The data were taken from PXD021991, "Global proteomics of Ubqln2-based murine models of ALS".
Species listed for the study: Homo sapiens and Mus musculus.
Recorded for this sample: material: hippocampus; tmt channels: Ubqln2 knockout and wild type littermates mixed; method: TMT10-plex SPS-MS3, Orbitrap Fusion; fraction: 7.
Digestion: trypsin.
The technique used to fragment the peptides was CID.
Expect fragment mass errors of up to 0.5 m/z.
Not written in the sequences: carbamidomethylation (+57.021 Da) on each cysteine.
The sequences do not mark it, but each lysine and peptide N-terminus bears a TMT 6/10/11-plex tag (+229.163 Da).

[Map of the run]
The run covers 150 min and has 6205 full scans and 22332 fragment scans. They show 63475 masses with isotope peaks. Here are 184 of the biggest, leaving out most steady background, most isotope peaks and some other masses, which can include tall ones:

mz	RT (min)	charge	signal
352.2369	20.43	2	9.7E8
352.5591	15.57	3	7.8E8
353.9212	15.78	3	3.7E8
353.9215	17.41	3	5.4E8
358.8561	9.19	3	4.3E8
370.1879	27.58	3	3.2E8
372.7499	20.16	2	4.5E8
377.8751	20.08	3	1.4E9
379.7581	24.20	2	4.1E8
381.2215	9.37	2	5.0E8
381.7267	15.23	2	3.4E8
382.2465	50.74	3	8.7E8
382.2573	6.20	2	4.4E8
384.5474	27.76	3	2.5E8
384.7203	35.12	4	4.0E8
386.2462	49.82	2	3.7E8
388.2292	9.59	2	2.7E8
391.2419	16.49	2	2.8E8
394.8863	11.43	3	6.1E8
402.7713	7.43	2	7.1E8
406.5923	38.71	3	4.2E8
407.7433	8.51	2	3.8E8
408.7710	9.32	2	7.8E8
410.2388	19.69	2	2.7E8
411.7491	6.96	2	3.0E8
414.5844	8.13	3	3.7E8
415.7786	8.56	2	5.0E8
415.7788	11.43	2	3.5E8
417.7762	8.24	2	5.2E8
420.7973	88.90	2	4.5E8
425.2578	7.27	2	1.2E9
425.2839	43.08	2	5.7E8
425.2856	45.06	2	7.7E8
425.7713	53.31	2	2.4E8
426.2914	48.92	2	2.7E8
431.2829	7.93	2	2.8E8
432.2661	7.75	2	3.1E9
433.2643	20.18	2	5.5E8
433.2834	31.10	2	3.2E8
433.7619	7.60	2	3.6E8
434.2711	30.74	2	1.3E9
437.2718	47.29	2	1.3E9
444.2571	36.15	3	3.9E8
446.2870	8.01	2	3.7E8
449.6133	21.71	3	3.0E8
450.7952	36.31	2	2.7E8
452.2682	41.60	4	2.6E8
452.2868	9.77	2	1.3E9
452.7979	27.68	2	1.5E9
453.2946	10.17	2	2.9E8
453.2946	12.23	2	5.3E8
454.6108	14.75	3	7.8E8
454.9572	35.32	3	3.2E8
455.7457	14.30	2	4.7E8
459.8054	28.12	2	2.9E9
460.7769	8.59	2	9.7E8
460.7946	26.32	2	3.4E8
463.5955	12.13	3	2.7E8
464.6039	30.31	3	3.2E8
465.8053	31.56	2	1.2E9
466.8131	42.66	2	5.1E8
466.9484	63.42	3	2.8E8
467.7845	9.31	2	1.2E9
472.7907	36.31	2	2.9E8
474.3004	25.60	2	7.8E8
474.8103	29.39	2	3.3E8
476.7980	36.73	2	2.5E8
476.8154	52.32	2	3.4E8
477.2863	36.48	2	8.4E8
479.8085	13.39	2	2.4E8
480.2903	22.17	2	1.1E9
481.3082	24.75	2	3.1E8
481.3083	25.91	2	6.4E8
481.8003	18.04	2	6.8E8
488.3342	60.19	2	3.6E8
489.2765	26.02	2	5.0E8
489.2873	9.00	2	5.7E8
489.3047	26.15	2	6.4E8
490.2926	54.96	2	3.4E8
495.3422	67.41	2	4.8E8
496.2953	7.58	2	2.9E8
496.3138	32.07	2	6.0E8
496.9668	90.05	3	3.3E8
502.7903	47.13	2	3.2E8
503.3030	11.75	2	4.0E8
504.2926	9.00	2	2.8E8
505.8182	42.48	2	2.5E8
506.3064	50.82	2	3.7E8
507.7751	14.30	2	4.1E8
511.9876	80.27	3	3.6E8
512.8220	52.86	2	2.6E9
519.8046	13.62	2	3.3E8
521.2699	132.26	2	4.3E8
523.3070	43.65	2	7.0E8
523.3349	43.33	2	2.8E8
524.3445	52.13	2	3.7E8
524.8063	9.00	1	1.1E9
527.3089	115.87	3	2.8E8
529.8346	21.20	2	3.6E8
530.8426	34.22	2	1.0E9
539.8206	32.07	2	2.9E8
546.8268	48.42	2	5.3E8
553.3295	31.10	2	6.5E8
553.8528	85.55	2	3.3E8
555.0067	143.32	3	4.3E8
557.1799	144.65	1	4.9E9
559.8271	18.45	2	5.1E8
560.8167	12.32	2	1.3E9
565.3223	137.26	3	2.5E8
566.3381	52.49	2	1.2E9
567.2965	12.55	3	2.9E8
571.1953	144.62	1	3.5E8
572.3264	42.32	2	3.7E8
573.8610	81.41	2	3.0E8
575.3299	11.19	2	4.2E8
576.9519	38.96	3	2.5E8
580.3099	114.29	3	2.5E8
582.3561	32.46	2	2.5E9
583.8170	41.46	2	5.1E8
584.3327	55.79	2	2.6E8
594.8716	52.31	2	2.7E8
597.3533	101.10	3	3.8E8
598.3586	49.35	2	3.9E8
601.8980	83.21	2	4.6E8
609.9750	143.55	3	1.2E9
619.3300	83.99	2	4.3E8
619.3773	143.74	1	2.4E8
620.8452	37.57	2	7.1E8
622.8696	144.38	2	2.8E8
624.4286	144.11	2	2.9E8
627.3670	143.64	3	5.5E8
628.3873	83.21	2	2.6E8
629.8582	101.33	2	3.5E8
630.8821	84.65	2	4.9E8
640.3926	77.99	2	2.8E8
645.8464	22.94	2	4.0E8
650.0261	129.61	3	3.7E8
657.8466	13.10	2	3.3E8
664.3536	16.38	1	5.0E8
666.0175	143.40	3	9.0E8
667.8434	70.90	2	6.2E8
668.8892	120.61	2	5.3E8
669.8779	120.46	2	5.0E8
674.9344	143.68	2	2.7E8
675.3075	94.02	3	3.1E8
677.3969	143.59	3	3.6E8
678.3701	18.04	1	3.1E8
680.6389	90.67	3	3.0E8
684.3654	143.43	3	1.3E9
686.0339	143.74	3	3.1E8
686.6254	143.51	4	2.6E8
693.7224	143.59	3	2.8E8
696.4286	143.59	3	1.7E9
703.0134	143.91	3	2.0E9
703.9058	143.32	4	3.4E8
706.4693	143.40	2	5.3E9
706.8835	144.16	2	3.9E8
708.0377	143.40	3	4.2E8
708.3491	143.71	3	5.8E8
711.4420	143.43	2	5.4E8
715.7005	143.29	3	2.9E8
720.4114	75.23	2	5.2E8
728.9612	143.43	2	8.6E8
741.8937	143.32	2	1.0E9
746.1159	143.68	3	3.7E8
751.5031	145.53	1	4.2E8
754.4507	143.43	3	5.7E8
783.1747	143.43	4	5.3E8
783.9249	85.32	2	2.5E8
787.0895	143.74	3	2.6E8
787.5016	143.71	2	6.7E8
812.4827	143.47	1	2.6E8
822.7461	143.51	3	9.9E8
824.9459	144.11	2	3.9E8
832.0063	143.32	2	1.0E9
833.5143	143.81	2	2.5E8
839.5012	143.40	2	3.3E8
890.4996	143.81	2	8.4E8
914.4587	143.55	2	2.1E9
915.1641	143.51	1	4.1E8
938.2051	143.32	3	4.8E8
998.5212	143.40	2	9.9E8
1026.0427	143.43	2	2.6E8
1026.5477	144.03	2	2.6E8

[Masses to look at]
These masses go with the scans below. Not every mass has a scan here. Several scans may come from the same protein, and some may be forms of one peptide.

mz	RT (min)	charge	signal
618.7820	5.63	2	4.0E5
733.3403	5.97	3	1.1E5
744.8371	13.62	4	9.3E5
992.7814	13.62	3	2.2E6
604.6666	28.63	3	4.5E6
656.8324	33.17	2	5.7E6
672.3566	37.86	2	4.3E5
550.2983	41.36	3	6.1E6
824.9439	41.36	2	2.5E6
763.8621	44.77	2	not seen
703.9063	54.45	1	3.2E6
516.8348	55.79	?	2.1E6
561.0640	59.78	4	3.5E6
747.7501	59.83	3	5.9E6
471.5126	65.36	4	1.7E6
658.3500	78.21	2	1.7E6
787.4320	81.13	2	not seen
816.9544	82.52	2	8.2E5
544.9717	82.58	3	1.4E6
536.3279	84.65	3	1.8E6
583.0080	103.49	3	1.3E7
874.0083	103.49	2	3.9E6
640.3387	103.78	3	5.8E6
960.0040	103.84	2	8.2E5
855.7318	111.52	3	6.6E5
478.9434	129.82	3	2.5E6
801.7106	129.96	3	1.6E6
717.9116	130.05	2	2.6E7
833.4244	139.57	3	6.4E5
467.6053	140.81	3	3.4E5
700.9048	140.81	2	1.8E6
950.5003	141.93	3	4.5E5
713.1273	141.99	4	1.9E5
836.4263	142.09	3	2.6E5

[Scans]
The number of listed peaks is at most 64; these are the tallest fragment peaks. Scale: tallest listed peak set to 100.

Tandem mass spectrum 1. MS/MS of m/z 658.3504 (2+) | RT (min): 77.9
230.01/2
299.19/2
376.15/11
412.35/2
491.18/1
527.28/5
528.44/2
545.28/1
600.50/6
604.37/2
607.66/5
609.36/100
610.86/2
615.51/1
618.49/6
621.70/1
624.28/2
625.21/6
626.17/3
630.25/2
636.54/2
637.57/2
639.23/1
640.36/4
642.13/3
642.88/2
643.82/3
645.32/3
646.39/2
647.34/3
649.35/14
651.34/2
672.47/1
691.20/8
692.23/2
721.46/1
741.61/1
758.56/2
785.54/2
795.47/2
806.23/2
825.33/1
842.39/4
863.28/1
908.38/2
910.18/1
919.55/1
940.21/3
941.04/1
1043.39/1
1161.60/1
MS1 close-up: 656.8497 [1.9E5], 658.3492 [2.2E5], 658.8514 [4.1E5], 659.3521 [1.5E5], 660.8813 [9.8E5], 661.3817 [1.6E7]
Suggested sequence: no reliable match

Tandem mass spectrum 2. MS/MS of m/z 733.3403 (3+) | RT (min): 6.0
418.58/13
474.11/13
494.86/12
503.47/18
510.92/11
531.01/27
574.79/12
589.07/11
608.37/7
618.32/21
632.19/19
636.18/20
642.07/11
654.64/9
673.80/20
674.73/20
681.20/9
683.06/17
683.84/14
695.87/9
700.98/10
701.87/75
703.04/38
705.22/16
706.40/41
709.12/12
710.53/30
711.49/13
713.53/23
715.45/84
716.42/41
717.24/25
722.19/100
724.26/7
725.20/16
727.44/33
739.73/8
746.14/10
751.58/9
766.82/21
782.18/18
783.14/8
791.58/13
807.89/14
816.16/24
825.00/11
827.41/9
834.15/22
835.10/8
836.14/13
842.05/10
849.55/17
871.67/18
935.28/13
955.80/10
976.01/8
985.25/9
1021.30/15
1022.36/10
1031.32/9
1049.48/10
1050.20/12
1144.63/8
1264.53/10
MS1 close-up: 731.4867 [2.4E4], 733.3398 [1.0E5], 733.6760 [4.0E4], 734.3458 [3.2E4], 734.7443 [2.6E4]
Suggested sequence: SYNNQGQQNTESSGGQGGR [90%]
Fragment ions: 474.11 -> y5, 531.01 -> y6, 589.07 -> y12++, 618.32 -> y7, 632.19 -> b9++, 705.22 -> y8, 727.44 -> parent-H2O+++, 746.14 -> y15++, 834.15 -> y9 or b13++, 836.14 -> b5, 935.28 -> y10, 1021.30 -> b7, 1022.36 -> b7 isotope, 1049.48 -> y11

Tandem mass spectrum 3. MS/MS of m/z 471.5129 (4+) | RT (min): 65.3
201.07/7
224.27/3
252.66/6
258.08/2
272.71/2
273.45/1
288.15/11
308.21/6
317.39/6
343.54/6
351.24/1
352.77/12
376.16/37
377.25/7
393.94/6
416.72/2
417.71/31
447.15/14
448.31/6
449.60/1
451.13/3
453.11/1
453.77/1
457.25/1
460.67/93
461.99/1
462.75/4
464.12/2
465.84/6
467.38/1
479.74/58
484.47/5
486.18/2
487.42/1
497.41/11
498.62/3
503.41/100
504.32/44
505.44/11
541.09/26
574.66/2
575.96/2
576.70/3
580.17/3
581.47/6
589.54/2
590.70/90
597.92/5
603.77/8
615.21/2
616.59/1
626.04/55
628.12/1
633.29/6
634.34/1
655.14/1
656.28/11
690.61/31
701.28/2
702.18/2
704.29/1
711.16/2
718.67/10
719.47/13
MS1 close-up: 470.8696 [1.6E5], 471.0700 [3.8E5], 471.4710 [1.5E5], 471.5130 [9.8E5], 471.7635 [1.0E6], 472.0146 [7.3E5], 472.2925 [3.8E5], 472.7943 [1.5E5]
Suggested sequence: VHAEN[Deamidated]GELVAEGAK [85%] / something else [15%]
Fragment ions: 352.77 -> y5++, 376.16 -> y1, 377.25 -> y1 isotope, 447.15 -> y2, 448.31 -> y2 isotope, 541.09 -> b8++, 590.70 -> b9++, 626.04 -> b10++, 633.29 -> y4, 634.34 -> y4 isotope, 690.61 -> b11++, 718.67 -> b12++

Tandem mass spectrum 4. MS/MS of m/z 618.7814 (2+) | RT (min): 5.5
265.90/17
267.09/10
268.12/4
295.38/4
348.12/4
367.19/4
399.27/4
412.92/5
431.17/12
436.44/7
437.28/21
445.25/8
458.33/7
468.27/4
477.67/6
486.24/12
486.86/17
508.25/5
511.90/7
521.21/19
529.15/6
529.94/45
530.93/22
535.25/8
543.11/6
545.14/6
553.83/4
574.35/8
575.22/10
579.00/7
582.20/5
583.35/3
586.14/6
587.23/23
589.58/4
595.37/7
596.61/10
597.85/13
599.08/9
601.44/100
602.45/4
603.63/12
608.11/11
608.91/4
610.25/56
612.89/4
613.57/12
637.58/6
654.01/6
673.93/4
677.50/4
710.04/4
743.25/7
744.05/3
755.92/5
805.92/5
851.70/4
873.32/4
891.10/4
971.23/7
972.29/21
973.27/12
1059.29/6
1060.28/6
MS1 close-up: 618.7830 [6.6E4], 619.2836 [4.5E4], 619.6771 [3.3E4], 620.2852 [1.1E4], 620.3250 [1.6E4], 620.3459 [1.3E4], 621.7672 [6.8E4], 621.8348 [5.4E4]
Suggested sequence: HQTM[Oxidation]EVSC [98%]
Fragment ions: 265.90 -> y2, 367.19 -> b1, 486.24 -> b6++, 529.94 -> b7++, 596.61 -> b3, 610.25 -> parent-H2O++, 743.25 -> b4

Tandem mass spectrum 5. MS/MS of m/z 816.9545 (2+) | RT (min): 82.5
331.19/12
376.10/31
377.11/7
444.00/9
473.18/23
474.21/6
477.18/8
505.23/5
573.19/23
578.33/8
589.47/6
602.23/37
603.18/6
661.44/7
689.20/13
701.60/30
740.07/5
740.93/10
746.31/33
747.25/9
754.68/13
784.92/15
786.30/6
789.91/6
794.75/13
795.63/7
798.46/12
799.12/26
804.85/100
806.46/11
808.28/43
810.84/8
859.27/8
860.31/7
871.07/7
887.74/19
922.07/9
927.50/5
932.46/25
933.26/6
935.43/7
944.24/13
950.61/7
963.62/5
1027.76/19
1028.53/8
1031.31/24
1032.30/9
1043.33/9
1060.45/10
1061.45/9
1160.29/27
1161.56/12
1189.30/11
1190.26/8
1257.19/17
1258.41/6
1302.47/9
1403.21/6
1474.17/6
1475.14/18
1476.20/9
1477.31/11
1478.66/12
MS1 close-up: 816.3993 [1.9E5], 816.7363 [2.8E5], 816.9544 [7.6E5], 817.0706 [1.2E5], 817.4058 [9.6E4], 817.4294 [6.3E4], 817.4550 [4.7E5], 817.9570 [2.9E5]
Suggested sequence: TIEQWGSPEK [99%]
Fragment ions: 331.19 -> b1, 376.10 -> y1, 377.11 -> y1 isotope, 444.00 -> b2, 505.23 -> y2, 573.19 -> b3, 602.23 -> y3, 603.18 -> y3 isotope, 689.20 -> y4, 701.60 -> b4, 746.31 -> y5, 747.25 -> y5 isotope, 808.28 -> parent-H2O++, 927.50 -> b6-NH3, 932.46 -> y6, 933.26 -> y6 isotope, 944.24 -> b6, 1031.31 -> b7, 1032.30 -> b7 isotope, 1043.33 -> y7-NH3, 1060.45 -> y7, 1189.30 -> y8, 1190.26 -> y8 isotope, 1302.47 -> y9

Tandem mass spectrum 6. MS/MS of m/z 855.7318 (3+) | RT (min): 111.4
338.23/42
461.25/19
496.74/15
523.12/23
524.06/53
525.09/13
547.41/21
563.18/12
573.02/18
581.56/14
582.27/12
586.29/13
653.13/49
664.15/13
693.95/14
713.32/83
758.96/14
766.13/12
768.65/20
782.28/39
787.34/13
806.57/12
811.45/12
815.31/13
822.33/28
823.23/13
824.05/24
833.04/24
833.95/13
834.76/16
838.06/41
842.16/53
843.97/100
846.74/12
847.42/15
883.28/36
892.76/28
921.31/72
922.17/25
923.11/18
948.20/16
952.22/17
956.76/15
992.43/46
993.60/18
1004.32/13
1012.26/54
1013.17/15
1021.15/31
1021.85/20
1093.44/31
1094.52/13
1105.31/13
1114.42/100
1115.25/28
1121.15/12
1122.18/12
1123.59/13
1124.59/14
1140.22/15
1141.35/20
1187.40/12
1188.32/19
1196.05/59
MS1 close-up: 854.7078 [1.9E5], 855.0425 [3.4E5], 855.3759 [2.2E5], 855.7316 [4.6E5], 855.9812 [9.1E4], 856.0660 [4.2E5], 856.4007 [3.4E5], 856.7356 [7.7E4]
Suggested sequence: TQYEAVATSNMQETEEWYR [99%]
Fragment ions: 338.23 -> y2, 524.06 -> y3, 525.09 -> y3 isotope, 653.13 -> y4, 713.32 -> b11++, 782.28 -> y5, 787.34 -> y12++, 822.33 -> b5, 823.23 -> b5 isotope, 842.16 -> b13++, 883.28 -> y6, 921.31 -> b6, 922.17 -> b6 isotope, 956.76 -> b15++, 992.43 -> b7, 993.60 -> b7 isotope, 1012.26 -> y7, 1013.17 -> y7 isotope, 1021.15 -> b16++, 1093.44 -> b8, 1094.52 -> b8 isotope, 1114.42 -> b17++, 1140.22 -> y8, 1196.05 -> b18++

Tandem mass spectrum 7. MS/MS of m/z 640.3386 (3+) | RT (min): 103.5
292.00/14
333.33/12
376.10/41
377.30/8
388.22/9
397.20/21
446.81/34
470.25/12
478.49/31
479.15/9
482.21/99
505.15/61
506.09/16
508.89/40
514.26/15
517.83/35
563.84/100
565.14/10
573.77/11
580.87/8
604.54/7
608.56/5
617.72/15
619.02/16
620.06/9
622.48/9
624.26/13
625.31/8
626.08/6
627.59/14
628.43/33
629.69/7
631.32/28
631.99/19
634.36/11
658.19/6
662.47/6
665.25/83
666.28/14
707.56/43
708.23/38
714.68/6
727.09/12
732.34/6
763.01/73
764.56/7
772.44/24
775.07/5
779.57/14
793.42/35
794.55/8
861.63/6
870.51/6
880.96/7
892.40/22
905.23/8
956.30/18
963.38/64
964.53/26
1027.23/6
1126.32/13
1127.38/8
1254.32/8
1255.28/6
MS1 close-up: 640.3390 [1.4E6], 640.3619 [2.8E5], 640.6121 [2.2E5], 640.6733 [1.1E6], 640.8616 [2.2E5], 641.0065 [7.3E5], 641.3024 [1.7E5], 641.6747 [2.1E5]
Suggested sequence: TTAEFLAYQCEK [99%]
Fragment ions: 333.33 -> y3++, 376.10 -> y1, 377.30 -> y1 isotope, 397.20 -> y4++, 446.81 -> b6++, 482.21 -> b7++, 505.15 -> y2, 506.09 -> y2 isotope, 514.26 -> y6++, 563.84 -> b8++, 627.59 -> b9++, 634.36 -> parent-H2O+++, 665.25 -> y3, 666.28 -> y3 isotope, 707.56 -> b10++, 772.44 -> b11++, 793.42 -> y4, 794.55 -> y4 isotope, 892.40 -> b6, 956.30 -> y5, 963.38 -> b7, 964.53 -> b7 isotope, 1027.23 -> y6, 1126.32 -> b8, 1127.38 -> b8 isotope

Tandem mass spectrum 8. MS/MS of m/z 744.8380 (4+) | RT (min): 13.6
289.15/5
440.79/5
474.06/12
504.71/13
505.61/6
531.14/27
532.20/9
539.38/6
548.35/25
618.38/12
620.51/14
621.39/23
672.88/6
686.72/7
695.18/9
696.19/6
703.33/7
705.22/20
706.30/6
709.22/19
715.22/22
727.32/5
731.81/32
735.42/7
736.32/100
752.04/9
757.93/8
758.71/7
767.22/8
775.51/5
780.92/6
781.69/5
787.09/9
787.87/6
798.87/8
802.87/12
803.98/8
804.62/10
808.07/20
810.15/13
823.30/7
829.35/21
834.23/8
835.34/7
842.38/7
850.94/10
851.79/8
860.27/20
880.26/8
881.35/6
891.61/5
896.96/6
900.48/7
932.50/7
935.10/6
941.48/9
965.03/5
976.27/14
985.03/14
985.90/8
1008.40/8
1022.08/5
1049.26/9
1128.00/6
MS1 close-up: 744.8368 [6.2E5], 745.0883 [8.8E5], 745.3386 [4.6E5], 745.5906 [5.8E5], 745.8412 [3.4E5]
Against scan 2, this peptide measures about 778.32 Da heavier. Shared peaks include scan 2's y5, y6, y7, y8 and y11.
Suggested sequence: QSSYGQQSYNNQGQQNTESSGGQGGR [99%]
Fragment ions: 289.15 -> y3, 474.06 -> y5, 531.14 -> y6, 548.35 -> b8++, 618.38 -> y7, 695.18 -> b4, 696.19 -> b4 isotope, 705.22 -> y8, 706.30 -> y8 isotope, 802.87 -> y16++, 834.23 -> y9, 850.94 -> y17-H2O++, 860.27 -> y17++, 880.26 -> b6, 900.48 -> b14++, 941.48 -> y18++, 985.03 -> y19++, 1008.40 -> b7, 1049.26 -> y11

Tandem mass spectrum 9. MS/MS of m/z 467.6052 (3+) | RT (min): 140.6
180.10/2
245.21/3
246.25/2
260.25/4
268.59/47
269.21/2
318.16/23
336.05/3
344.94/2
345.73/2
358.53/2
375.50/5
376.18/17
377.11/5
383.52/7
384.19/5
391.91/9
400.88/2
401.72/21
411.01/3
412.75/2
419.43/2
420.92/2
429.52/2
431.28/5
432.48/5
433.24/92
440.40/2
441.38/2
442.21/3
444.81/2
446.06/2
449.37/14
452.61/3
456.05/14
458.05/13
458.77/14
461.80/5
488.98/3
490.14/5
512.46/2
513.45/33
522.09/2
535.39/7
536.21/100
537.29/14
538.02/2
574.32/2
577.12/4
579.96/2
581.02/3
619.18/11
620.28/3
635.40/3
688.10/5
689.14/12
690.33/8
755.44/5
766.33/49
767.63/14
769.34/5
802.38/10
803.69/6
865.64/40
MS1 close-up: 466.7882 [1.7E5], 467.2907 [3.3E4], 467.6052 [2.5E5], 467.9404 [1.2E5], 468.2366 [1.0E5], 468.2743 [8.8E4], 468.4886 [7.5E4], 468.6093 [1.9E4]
Suggested sequence: FIEFVCK [99%]
Fragment ions: 268.59 -> y2++, 318.16 -> y3++, 376.18 -> y1, 391.91 -> y4++, 433.24 -> b5++, 456.05 -> y5++, 513.45 -> b6++, 536.21 -> y2, 537.29 -> y2 isotope, 619.18 -> b3, 620.28 -> b3 isotope, 635.40 -> y3, 766.33 -> b4

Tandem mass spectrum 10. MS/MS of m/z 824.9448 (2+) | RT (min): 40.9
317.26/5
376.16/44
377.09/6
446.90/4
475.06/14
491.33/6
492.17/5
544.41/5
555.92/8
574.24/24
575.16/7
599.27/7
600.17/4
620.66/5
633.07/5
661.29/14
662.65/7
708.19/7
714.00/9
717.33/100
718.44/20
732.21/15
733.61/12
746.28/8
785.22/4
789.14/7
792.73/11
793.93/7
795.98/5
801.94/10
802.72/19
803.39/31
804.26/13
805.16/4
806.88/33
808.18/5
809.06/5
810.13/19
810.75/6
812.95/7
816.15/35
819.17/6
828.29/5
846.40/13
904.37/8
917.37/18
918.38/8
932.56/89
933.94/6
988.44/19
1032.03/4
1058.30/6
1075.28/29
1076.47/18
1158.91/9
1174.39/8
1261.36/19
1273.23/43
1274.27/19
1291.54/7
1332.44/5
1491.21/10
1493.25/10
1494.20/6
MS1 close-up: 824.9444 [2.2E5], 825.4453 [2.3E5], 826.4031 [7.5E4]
Suggested sequence: SASVSAAEPEDK [99%]
Fragment ions: 376.16 -> y1, 377.09 -> y1 isotope, 475.06 -> b3, 491.33 -> y2, 574.24 -> b4, 575.16 -> b4 isotope, 661.29 -> b5, 717.33 -> y4, 718.44 -> y4 isotope, 732.21 -> b6, 803.39 -> b7, 804.26 -> b7 isotope, 816.15 -> parent-H2O++, 828.29 -> y5-H2O, 846.40 -> y5, 904.37 -> a8, 917.37 -> y6, 918.38 -> y6 isotope, 932.56 -> b8, 988.44 -> y7, 1174.39 -> y9, 1332.44 -> y11

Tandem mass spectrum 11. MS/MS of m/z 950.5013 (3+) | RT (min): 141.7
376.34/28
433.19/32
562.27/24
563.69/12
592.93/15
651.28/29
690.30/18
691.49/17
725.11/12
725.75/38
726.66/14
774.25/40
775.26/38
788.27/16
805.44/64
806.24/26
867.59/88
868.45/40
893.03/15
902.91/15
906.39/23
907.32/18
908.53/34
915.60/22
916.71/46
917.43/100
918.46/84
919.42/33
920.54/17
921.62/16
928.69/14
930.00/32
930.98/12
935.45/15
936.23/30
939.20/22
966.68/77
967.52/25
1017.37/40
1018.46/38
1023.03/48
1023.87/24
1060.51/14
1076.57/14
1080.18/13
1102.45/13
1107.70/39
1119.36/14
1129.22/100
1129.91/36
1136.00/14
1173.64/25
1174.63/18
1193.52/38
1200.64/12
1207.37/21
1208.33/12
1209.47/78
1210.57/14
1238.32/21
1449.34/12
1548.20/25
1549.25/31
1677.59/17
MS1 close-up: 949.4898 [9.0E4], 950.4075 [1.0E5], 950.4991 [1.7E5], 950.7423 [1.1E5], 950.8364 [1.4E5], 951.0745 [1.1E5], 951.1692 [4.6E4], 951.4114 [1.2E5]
Suggested sequence: VNYWNSNVNEVQGVVIDQEGK [99%]
Fragment ions: 376.34 -> y1, 433.19 -> y2, 562.27 -> y3, 651.28 -> y10++, 690.30 -> y4, 725.75 -> b10++, 805.44 -> y5, 806.24 -> y5 isotope, 867.59 -> b13++, 906.39 -> b5, 917.43 -> b14++, 966.68 -> b15++, 1017.37 -> y7, 1023.03 -> b16++, 1107.70 -> b7, 1173.64 -> y9, 1174.63 -> y9 isotope, 1209.47 -> b19++

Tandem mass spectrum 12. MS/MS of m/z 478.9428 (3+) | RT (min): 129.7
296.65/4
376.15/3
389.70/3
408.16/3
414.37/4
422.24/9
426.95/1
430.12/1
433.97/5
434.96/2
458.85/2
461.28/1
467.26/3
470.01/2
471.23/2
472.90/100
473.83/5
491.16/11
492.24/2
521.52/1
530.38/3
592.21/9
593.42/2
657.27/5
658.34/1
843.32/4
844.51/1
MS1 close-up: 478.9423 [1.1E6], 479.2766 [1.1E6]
Suggested sequence: GIAWWTDK [98%]
Fragment ions: 296.65 -> y3++, 376.15 -> y1, 389.70 -> y4++, 422.24 -> b5++, 491.16 -> y2, 492.24 -> y2 isotope, 530.38 -> b7++, 592.21 -> y3, 657.27 -> b4, 658.34 -> b4 isotope, 843.32 -> b5, 844.51 -> b5 isotope

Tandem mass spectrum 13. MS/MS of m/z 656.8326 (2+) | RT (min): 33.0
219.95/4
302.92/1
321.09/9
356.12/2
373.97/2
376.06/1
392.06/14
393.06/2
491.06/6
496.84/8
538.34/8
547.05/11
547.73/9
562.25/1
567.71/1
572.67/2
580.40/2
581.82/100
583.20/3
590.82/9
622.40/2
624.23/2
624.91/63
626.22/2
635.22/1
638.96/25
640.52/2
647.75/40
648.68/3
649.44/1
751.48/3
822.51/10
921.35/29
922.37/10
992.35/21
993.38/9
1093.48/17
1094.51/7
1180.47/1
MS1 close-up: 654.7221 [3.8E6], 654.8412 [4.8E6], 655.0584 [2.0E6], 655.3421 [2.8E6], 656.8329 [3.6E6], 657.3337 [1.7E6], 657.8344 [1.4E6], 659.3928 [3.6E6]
Against scan 6, the neutral mass is about 1252.52 Da lighter. Recurring here: scan 6's b5, b6, b7 and b8.
Suggested sequence: TQYEAVATSN [99%]
Fragment ions: 219.95 -> y2, 321.09 -> y3, 392.06 -> y4, 393.06 -> y4 isotope, 491.06 -> y5, 647.75 -> parent-H2O++, 751.48 -> b4, 822.51 -> b5, 921.35 -> b6, 922.37 -> b6 isotope, 992.35 -> b7, 993.38 -> b7 isotope, 1093.48 -> b8, 1094.51 -> b8 isotope, 1180.47 -> b9

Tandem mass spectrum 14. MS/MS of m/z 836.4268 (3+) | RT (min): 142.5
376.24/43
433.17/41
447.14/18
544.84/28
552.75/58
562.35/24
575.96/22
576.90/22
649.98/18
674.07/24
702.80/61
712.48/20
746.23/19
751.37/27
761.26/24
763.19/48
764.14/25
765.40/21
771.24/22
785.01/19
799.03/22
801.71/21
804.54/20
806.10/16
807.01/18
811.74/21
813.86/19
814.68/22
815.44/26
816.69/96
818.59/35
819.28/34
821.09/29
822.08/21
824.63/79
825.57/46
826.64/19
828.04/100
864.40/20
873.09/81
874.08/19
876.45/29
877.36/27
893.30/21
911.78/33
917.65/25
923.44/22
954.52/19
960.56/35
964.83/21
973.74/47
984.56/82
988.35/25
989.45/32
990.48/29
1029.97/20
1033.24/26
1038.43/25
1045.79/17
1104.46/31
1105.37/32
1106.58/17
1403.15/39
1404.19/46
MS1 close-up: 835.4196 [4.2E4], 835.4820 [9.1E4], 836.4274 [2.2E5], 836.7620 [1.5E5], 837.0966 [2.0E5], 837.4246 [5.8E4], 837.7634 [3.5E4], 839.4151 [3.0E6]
Suggested sequence: APEWYIGDQNPMLNSEGK [90%]
Fragment ions: 376.24 -> y1, 433.17 -> y2, 552.75 -> y8++, 562.35 -> y3, 674.07 -> y10++, 702.80 -> b10++, 746.23 -> y5-NH3, 763.19 -> y5, 764.14 -> y5 isotope, 816.69 -> y13++ or b12++, 873.09 -> b13++, 876.45 -> y6 or b5, 973.74 -> b15++, 989.45 -> b6, 1038.43 -> b16++, 1104.46 -> y8

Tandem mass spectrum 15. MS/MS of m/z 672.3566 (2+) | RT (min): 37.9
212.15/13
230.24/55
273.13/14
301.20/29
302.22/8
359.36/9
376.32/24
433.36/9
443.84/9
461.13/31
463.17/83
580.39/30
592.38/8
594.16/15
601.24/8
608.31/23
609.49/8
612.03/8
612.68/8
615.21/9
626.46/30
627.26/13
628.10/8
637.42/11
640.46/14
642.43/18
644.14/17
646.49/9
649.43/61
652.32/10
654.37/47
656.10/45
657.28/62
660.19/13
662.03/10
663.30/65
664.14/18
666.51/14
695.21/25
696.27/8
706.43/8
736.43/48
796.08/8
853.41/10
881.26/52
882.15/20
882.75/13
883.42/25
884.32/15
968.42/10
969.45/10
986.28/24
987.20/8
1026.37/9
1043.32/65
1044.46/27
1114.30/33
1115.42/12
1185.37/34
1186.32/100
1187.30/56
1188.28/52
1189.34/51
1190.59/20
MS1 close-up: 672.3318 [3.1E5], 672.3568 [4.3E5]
Suggested sequence: ACFSGESK [99%]
Fragment ions: 273.13 -> a1, 301.20 -> b1, 376.32 -> y1, 433.36 -> a2 or y6-H2O++, 461.13 -> b2, 463.17 -> y2, 580.39 -> a3, 592.38 -> y3, 608.31 -> b3, 609.49 -> b3 isotope, 649.43 -> y4, 663.30 -> parent-H2O++, 695.21 -> b4, 696.27 -> b4 isotope, 736.43 -> y5, 881.26 -> b6, 882.15 -> b6 isotope, 883.42 -> y6, 884.32 -> y6 isotope, 968.42 -> b7, 1026.37 -> y7-NH3, 1043.32 -> y7, 1044.46 -> y7 isotope

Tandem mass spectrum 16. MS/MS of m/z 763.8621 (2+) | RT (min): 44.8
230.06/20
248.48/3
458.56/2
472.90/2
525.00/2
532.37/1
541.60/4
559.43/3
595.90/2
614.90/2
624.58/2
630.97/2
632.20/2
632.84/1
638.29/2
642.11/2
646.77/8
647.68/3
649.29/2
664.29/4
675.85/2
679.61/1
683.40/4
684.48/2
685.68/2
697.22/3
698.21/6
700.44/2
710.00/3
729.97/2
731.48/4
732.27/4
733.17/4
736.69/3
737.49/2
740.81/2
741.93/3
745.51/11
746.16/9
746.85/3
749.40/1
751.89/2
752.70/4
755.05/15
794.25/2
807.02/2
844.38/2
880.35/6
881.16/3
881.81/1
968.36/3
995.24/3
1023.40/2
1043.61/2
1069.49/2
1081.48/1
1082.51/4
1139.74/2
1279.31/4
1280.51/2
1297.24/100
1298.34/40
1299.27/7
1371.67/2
Suggested sequence: DITTGYDSSQPN [99%]
Fragment ions: 230.06 -> y2, 559.43 -> b3, 632.20 -> a4, 755.05 -> parent-H2O++, 880.35 -> b6, 881.16 -> b6 isotope, 968.36 -> y9, 995.24 -> b7, 1082.51 -> b8, 1297.24 -> b10, 1298.34 -> b10 isotope

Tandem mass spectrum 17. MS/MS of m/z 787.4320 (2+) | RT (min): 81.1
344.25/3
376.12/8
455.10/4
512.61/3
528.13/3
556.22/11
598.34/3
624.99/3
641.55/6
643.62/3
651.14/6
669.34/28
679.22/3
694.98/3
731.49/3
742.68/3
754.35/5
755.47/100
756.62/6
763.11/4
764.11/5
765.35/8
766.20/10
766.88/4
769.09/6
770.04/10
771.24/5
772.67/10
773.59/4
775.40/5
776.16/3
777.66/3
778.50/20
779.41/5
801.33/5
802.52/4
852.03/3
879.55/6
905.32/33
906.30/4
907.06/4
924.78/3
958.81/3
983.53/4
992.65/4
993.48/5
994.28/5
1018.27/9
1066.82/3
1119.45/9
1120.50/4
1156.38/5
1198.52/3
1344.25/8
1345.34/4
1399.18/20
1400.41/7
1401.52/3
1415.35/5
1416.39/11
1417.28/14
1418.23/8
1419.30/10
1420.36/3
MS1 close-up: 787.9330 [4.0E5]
Suggested sequence: PQTLPLNYQDR [99%]
Fragment ions: 455.10 -> b2, 528.13 -> a3, 556.22 -> b3, 669.34 -> b4, 766.20 -> b5, 778.50 -> parent-H2O++, 879.55 -> b6, 905.32 -> y7, 906.30 -> y7 isotope, 993.48 -> b7, 1018.27 -> y8, 1119.45 -> y9, 1120.50 -> y9 isotope

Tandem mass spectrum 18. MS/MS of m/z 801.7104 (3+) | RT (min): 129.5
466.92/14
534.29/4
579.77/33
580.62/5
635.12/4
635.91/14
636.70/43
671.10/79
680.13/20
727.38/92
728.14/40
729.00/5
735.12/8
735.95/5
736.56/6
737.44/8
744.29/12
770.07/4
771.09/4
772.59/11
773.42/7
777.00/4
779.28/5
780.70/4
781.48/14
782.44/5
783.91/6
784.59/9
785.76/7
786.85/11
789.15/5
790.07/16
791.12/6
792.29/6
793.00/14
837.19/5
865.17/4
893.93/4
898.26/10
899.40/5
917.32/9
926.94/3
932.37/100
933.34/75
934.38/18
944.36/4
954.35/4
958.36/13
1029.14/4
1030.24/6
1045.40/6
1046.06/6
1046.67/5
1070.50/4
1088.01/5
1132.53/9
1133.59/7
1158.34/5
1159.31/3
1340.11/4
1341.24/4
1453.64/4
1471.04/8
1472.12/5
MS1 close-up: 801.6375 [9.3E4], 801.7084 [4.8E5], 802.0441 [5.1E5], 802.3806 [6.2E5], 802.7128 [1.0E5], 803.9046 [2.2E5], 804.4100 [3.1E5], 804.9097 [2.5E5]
Suggested sequence: AQS[Phospho]AACMEISLPVTTEETR [80%] / something else [20%]
Fragment ions: 466.92 -> y8++, 534.29 -> y4, 579.77 -> b8++, 635.12 -> y5, 636.70 -> b9++, 671.10 -> b10-H2O++, 680.13 -> b10++, 727.38 -> b11-H2O++, 744.29 -> y13-H2O++, 784.59 -> b12++, 898.26 -> b6, 899.40 -> b6 isotope, 932.37 -> y8, 933.34 -> y8 isotope, 1045.40 -> y9, 1132.53 -> y10, 1133.59 -> y10 isotope, 1158.34 -> b8, 1159.31 -> b8 isotope, 1453.64 -> b11-H2O

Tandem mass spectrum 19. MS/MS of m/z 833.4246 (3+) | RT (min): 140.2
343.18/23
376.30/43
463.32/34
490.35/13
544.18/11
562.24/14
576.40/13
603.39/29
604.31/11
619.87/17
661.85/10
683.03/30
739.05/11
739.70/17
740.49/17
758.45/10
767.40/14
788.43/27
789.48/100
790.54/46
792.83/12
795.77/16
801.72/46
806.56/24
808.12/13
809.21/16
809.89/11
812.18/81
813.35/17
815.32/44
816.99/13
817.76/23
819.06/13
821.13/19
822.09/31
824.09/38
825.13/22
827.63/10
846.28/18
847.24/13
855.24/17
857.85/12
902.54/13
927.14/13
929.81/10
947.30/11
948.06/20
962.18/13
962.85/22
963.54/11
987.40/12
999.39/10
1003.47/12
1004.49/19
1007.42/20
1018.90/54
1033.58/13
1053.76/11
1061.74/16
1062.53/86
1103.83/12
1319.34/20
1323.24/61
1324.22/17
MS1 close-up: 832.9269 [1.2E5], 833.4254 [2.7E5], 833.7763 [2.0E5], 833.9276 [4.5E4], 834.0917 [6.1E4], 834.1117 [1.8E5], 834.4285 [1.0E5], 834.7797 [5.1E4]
Suggested sequence: QFM[Oxidation]CSHSDGSLTLWNLK [98%]
Fragment ions: 376.30 -> y1, 562.24 -> b7++, 603.39 -> y3, 604.31 -> y3 isotope, 619.87 -> b8++, 789.48 -> y4, 790.54 -> y4 isotope, 812.18 -> b4, 813.35 -> b4 isotope, 827.63 -> parent-H2O+++, 855.24 -> b13++, 902.54 -> y5, 1003.47 -> y6

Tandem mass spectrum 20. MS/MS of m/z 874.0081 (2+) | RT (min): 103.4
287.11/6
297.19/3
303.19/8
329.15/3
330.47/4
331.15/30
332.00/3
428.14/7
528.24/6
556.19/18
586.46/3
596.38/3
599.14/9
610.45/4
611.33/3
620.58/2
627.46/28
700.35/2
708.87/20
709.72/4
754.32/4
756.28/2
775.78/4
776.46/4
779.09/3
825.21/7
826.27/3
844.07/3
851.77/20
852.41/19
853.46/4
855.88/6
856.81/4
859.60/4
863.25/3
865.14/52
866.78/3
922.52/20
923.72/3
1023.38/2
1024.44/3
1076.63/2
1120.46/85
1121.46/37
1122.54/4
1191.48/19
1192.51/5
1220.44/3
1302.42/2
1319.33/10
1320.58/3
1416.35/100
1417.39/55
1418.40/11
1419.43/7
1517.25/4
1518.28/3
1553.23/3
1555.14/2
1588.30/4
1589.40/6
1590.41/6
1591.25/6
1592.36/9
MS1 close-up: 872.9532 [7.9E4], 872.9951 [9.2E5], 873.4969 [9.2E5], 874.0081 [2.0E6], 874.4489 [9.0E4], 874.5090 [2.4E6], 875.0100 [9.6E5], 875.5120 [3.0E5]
Suggested sequence: TPQAPTPANLVVGPR [99%]
Fragment ions: 303.19 -> a1, 329.15 -> y3, 331.15 -> b1, 528.24 -> a3, 556.19 -> b3, 596.38 -> y12++, 599.14 -> a4, 627.46 -> b4, 708.87 -> y14++, 754.32 -> y7, 865.14 -> parent-H2O++, 922.52 -> y9 or b7, 1023.38 -> y10, 1120.46 -> y11, 1121.46 -> y11 isotope, 1191.48 -> y12, 1220.44 -> b10, 1319.33 -> y13 or b11, 1416.35 -> y14, 1417.39 -> y14 isotope

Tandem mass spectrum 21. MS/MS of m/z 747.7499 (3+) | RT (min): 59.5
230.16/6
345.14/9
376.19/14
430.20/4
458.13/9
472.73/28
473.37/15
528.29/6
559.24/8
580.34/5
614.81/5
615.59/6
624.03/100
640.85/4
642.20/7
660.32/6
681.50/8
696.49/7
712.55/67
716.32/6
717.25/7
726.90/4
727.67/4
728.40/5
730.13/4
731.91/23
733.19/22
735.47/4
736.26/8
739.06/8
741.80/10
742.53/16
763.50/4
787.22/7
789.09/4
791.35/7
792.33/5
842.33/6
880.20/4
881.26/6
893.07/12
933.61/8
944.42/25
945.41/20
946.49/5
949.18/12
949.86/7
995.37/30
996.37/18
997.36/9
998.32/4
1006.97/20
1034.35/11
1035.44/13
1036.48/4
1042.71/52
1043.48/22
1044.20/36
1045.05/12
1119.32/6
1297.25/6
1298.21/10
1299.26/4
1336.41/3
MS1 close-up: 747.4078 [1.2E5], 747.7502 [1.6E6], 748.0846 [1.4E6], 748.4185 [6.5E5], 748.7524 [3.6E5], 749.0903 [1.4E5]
Against scan 16, the neutral mass is about 714.52 Da heavier. Shared peaks include that scan's b3 and b7. Moved by the same mass: that scan's y2 to 944.42 (y4 here).
Suggested sequence: DITTGYDSSQPNKK [99%]
Fragment ions: 345.14 -> b1, 376.19 -> y1, 430.20 -> a2, 458.13 -> b2, 472.73 -> y4++, 559.24 -> b3, 580.34 -> y6++, 614.81 -> y7-H2O++, 624.03 -> y7++, 642.20 -> b4-H2O, 660.32 -> b4, 681.50 -> y8++, 716.32 -> y2-NH3, 717.25 -> b5, 741.80 -> parent-H2O+++, 791.35 -> y10++, 842.33 -> y11++, 933.61 -> b13++, 944.42 -> y4, 949.18 -> y13++, 995.37 -> b7, 996.37 -> b7 isotope

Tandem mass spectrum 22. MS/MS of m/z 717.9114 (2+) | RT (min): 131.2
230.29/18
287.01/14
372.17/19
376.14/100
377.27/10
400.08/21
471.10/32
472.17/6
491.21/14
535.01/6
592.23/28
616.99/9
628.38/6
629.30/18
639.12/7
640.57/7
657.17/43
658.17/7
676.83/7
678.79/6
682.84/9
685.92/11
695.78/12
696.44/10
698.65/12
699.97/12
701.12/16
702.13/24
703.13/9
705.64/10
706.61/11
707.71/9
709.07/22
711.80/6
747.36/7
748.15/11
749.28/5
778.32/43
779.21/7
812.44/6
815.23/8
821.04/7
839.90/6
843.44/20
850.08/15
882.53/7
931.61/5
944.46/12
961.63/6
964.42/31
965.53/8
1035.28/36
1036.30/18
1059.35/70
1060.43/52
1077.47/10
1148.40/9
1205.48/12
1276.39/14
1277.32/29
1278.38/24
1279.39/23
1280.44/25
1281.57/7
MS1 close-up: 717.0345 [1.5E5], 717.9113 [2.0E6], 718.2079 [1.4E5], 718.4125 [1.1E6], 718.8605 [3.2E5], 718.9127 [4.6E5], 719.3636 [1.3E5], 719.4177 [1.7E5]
Same neutral mass as scan 12, in a different charge state, but 2 min later. Shared peaks include scan 12's b4, b5, y1, y2 and y3.
Suggested sequence: GIAWWTDK [99%]
Fragment ions: 287.01 -> b1, 372.17 -> a2, 376.14 -> y1, 377.27 -> y1 isotope, 400.08 -> b2, 471.10 -> b3, 472.17 -> b3 isotope, 491.21 -> y2, 592.23 -> y3, 639.12 -> b4-H2O, 657.17 -> b4, 658.17 -> b4 isotope, 709.07 -> parent-H2O++, 778.32 -> y4, 779.21 -> y4 isotope, 843.44 -> b5, 944.46 -> b6, 964.42 -> y5, 965.53 -> y5 isotope, 1035.28 -> y6, 1036.30 -> y6 isotope, 1059.35 -> b7, 1060.43 -> b7 isotope, 1148.40 -> y7

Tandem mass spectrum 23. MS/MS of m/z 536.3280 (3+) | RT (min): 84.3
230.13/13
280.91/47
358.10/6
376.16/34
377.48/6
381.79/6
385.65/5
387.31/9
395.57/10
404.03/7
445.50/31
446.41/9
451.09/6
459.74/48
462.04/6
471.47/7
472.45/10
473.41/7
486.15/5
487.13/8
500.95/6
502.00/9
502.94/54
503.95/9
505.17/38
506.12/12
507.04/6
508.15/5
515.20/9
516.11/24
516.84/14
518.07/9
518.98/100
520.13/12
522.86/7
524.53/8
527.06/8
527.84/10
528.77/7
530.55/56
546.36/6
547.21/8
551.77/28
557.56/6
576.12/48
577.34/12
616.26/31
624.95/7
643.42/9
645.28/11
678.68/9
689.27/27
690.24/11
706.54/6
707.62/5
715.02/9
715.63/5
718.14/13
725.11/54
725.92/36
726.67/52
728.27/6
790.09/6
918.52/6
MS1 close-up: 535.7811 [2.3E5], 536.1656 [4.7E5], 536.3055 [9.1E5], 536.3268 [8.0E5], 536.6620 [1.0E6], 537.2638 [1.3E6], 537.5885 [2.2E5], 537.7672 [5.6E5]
Suggested sequence: RYLQQLAEK [99%]
Fragment ions: 376.16 -> y1, 395.57 -> b4++, 459.74 -> b5++, 487.13 -> y2-H2O, 505.17 -> y2, 506.12 -> y2 isotope, 516.11 -> b6++, 530.55 -> parent-H2O+++, 551.77 -> b7++, 576.12 -> y3, 616.26 -> b8++, 645.28 -> b3-NH3, 689.27 -> y4, 690.24 -> y4 isotope, 918.52 -> b5

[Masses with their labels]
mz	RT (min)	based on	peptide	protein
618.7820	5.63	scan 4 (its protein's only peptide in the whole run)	HQTM[Oxidation]EVSC	Ndrg3 (rests on one peptide)
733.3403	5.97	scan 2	SYNNQGQQNTESSGGQGGR	Taf15
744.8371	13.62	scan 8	QSSYGQQSYNNQGQQNTESSGGQGGR	Taf15
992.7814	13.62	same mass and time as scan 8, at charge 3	QSSYGQQSYNNQGQQNTESSGGQGGR	Taf15
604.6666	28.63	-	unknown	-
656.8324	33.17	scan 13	TQYEAVATSN	Gfap
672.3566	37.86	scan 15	ACFSGESK	Vps13a
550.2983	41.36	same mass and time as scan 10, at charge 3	SASVSAAEPEDK	Vps13a
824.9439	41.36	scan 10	SASVSAAEPEDK	Vps13a
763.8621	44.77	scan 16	DITTGYDSSQPN	Pgm2l1
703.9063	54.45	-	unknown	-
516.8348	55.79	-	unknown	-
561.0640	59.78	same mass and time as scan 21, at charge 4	DITTGYDSSQPNKK	Pgm2l1
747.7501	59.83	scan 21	DITTGYDSSQPNKK	Pgm2l1
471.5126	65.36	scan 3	VHAEN[Deamidated]GELVAEGAK	Dpysl5
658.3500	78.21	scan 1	unknown	-
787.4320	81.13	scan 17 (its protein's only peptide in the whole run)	PQTLPLNYQDR	Tubgcp3 (rests on one peptide)
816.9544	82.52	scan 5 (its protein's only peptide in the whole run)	TIEQWGSPEK	Nedd4l (rests on one peptide)
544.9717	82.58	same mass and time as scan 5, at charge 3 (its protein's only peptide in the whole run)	TIEQWGSPEK	Nedd4l (rests on one peptide)
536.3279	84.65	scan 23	RYLQQLAEK	Ampd2
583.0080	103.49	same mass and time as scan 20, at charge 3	TPQAPTPANLVVGPR	Srrm2
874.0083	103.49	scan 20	TPQAPTPANLVVGPR	Srrm2
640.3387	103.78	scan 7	TTAEFLAYQCEK	Atp6v1b2 (or a close relative)
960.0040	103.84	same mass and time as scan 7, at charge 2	TTAEFLAYQCEK	Atp6v1b2 (or a close relative)
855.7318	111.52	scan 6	TQYEAVATSNMQETEEWYR	Gfap
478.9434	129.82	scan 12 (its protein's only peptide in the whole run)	GIAWWTDK	Tmem30a (rests on one peptide)
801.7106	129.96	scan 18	AQS[Phospho]AACMEISLPVTTEETR (uncertain)	Stxbp5l, if the peptide is right
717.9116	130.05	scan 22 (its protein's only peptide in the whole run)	GIAWWTDK	Tmem30a (rests on one peptide)
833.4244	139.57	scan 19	QFM[Oxidation]CSHSDGSLTLWNLK	Stxbp5l
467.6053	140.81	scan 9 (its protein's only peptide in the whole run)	FIEFVCK	Hace1 (rests on one peptide)
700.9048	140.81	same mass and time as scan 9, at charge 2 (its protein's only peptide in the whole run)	FIEFVCK	Hace1 (rests on one peptide)
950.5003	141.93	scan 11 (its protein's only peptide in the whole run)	VNYWNSNVNEVQGVVIDQEGK	Osbpl6 (rests on one peptide)
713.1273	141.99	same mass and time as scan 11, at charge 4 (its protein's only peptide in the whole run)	VNYWNSNVNEVQGVVIDQEGK	Osbpl6 (rests on one peptide)
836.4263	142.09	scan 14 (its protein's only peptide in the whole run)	APEWYIGDQNPMLNSEGK	Selenop (rests on one peptide)

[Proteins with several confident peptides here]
- Scans 2 and 8: 2 peptides of TAF15 RNA polymerase II, TATA box binding protein (TBP)-associated factor (Taf15, Q8BQ46). These scans cover residues 75-100 of its 557 residues.
- Scans 6 and 13: 2 peptides of Glial fibrillary acidic protein (Gfap, P03995). These scans cover residues 237-255 of its 430 residues.
- Scans 10 and 15: 2 peptides of Intermembrane lipid transfer protein VPS13A (Vps13a, Q5H8C4). These scans cover residues 1017-1028 and 1742-1749 of its 3166 residues.
- Scans 16 and 21: 2 peptides of Glucose 1,6-bisphosphate synthase (Pgm2l1, Q8CAA7). These scans cover residues 529-542 of its 621 residues.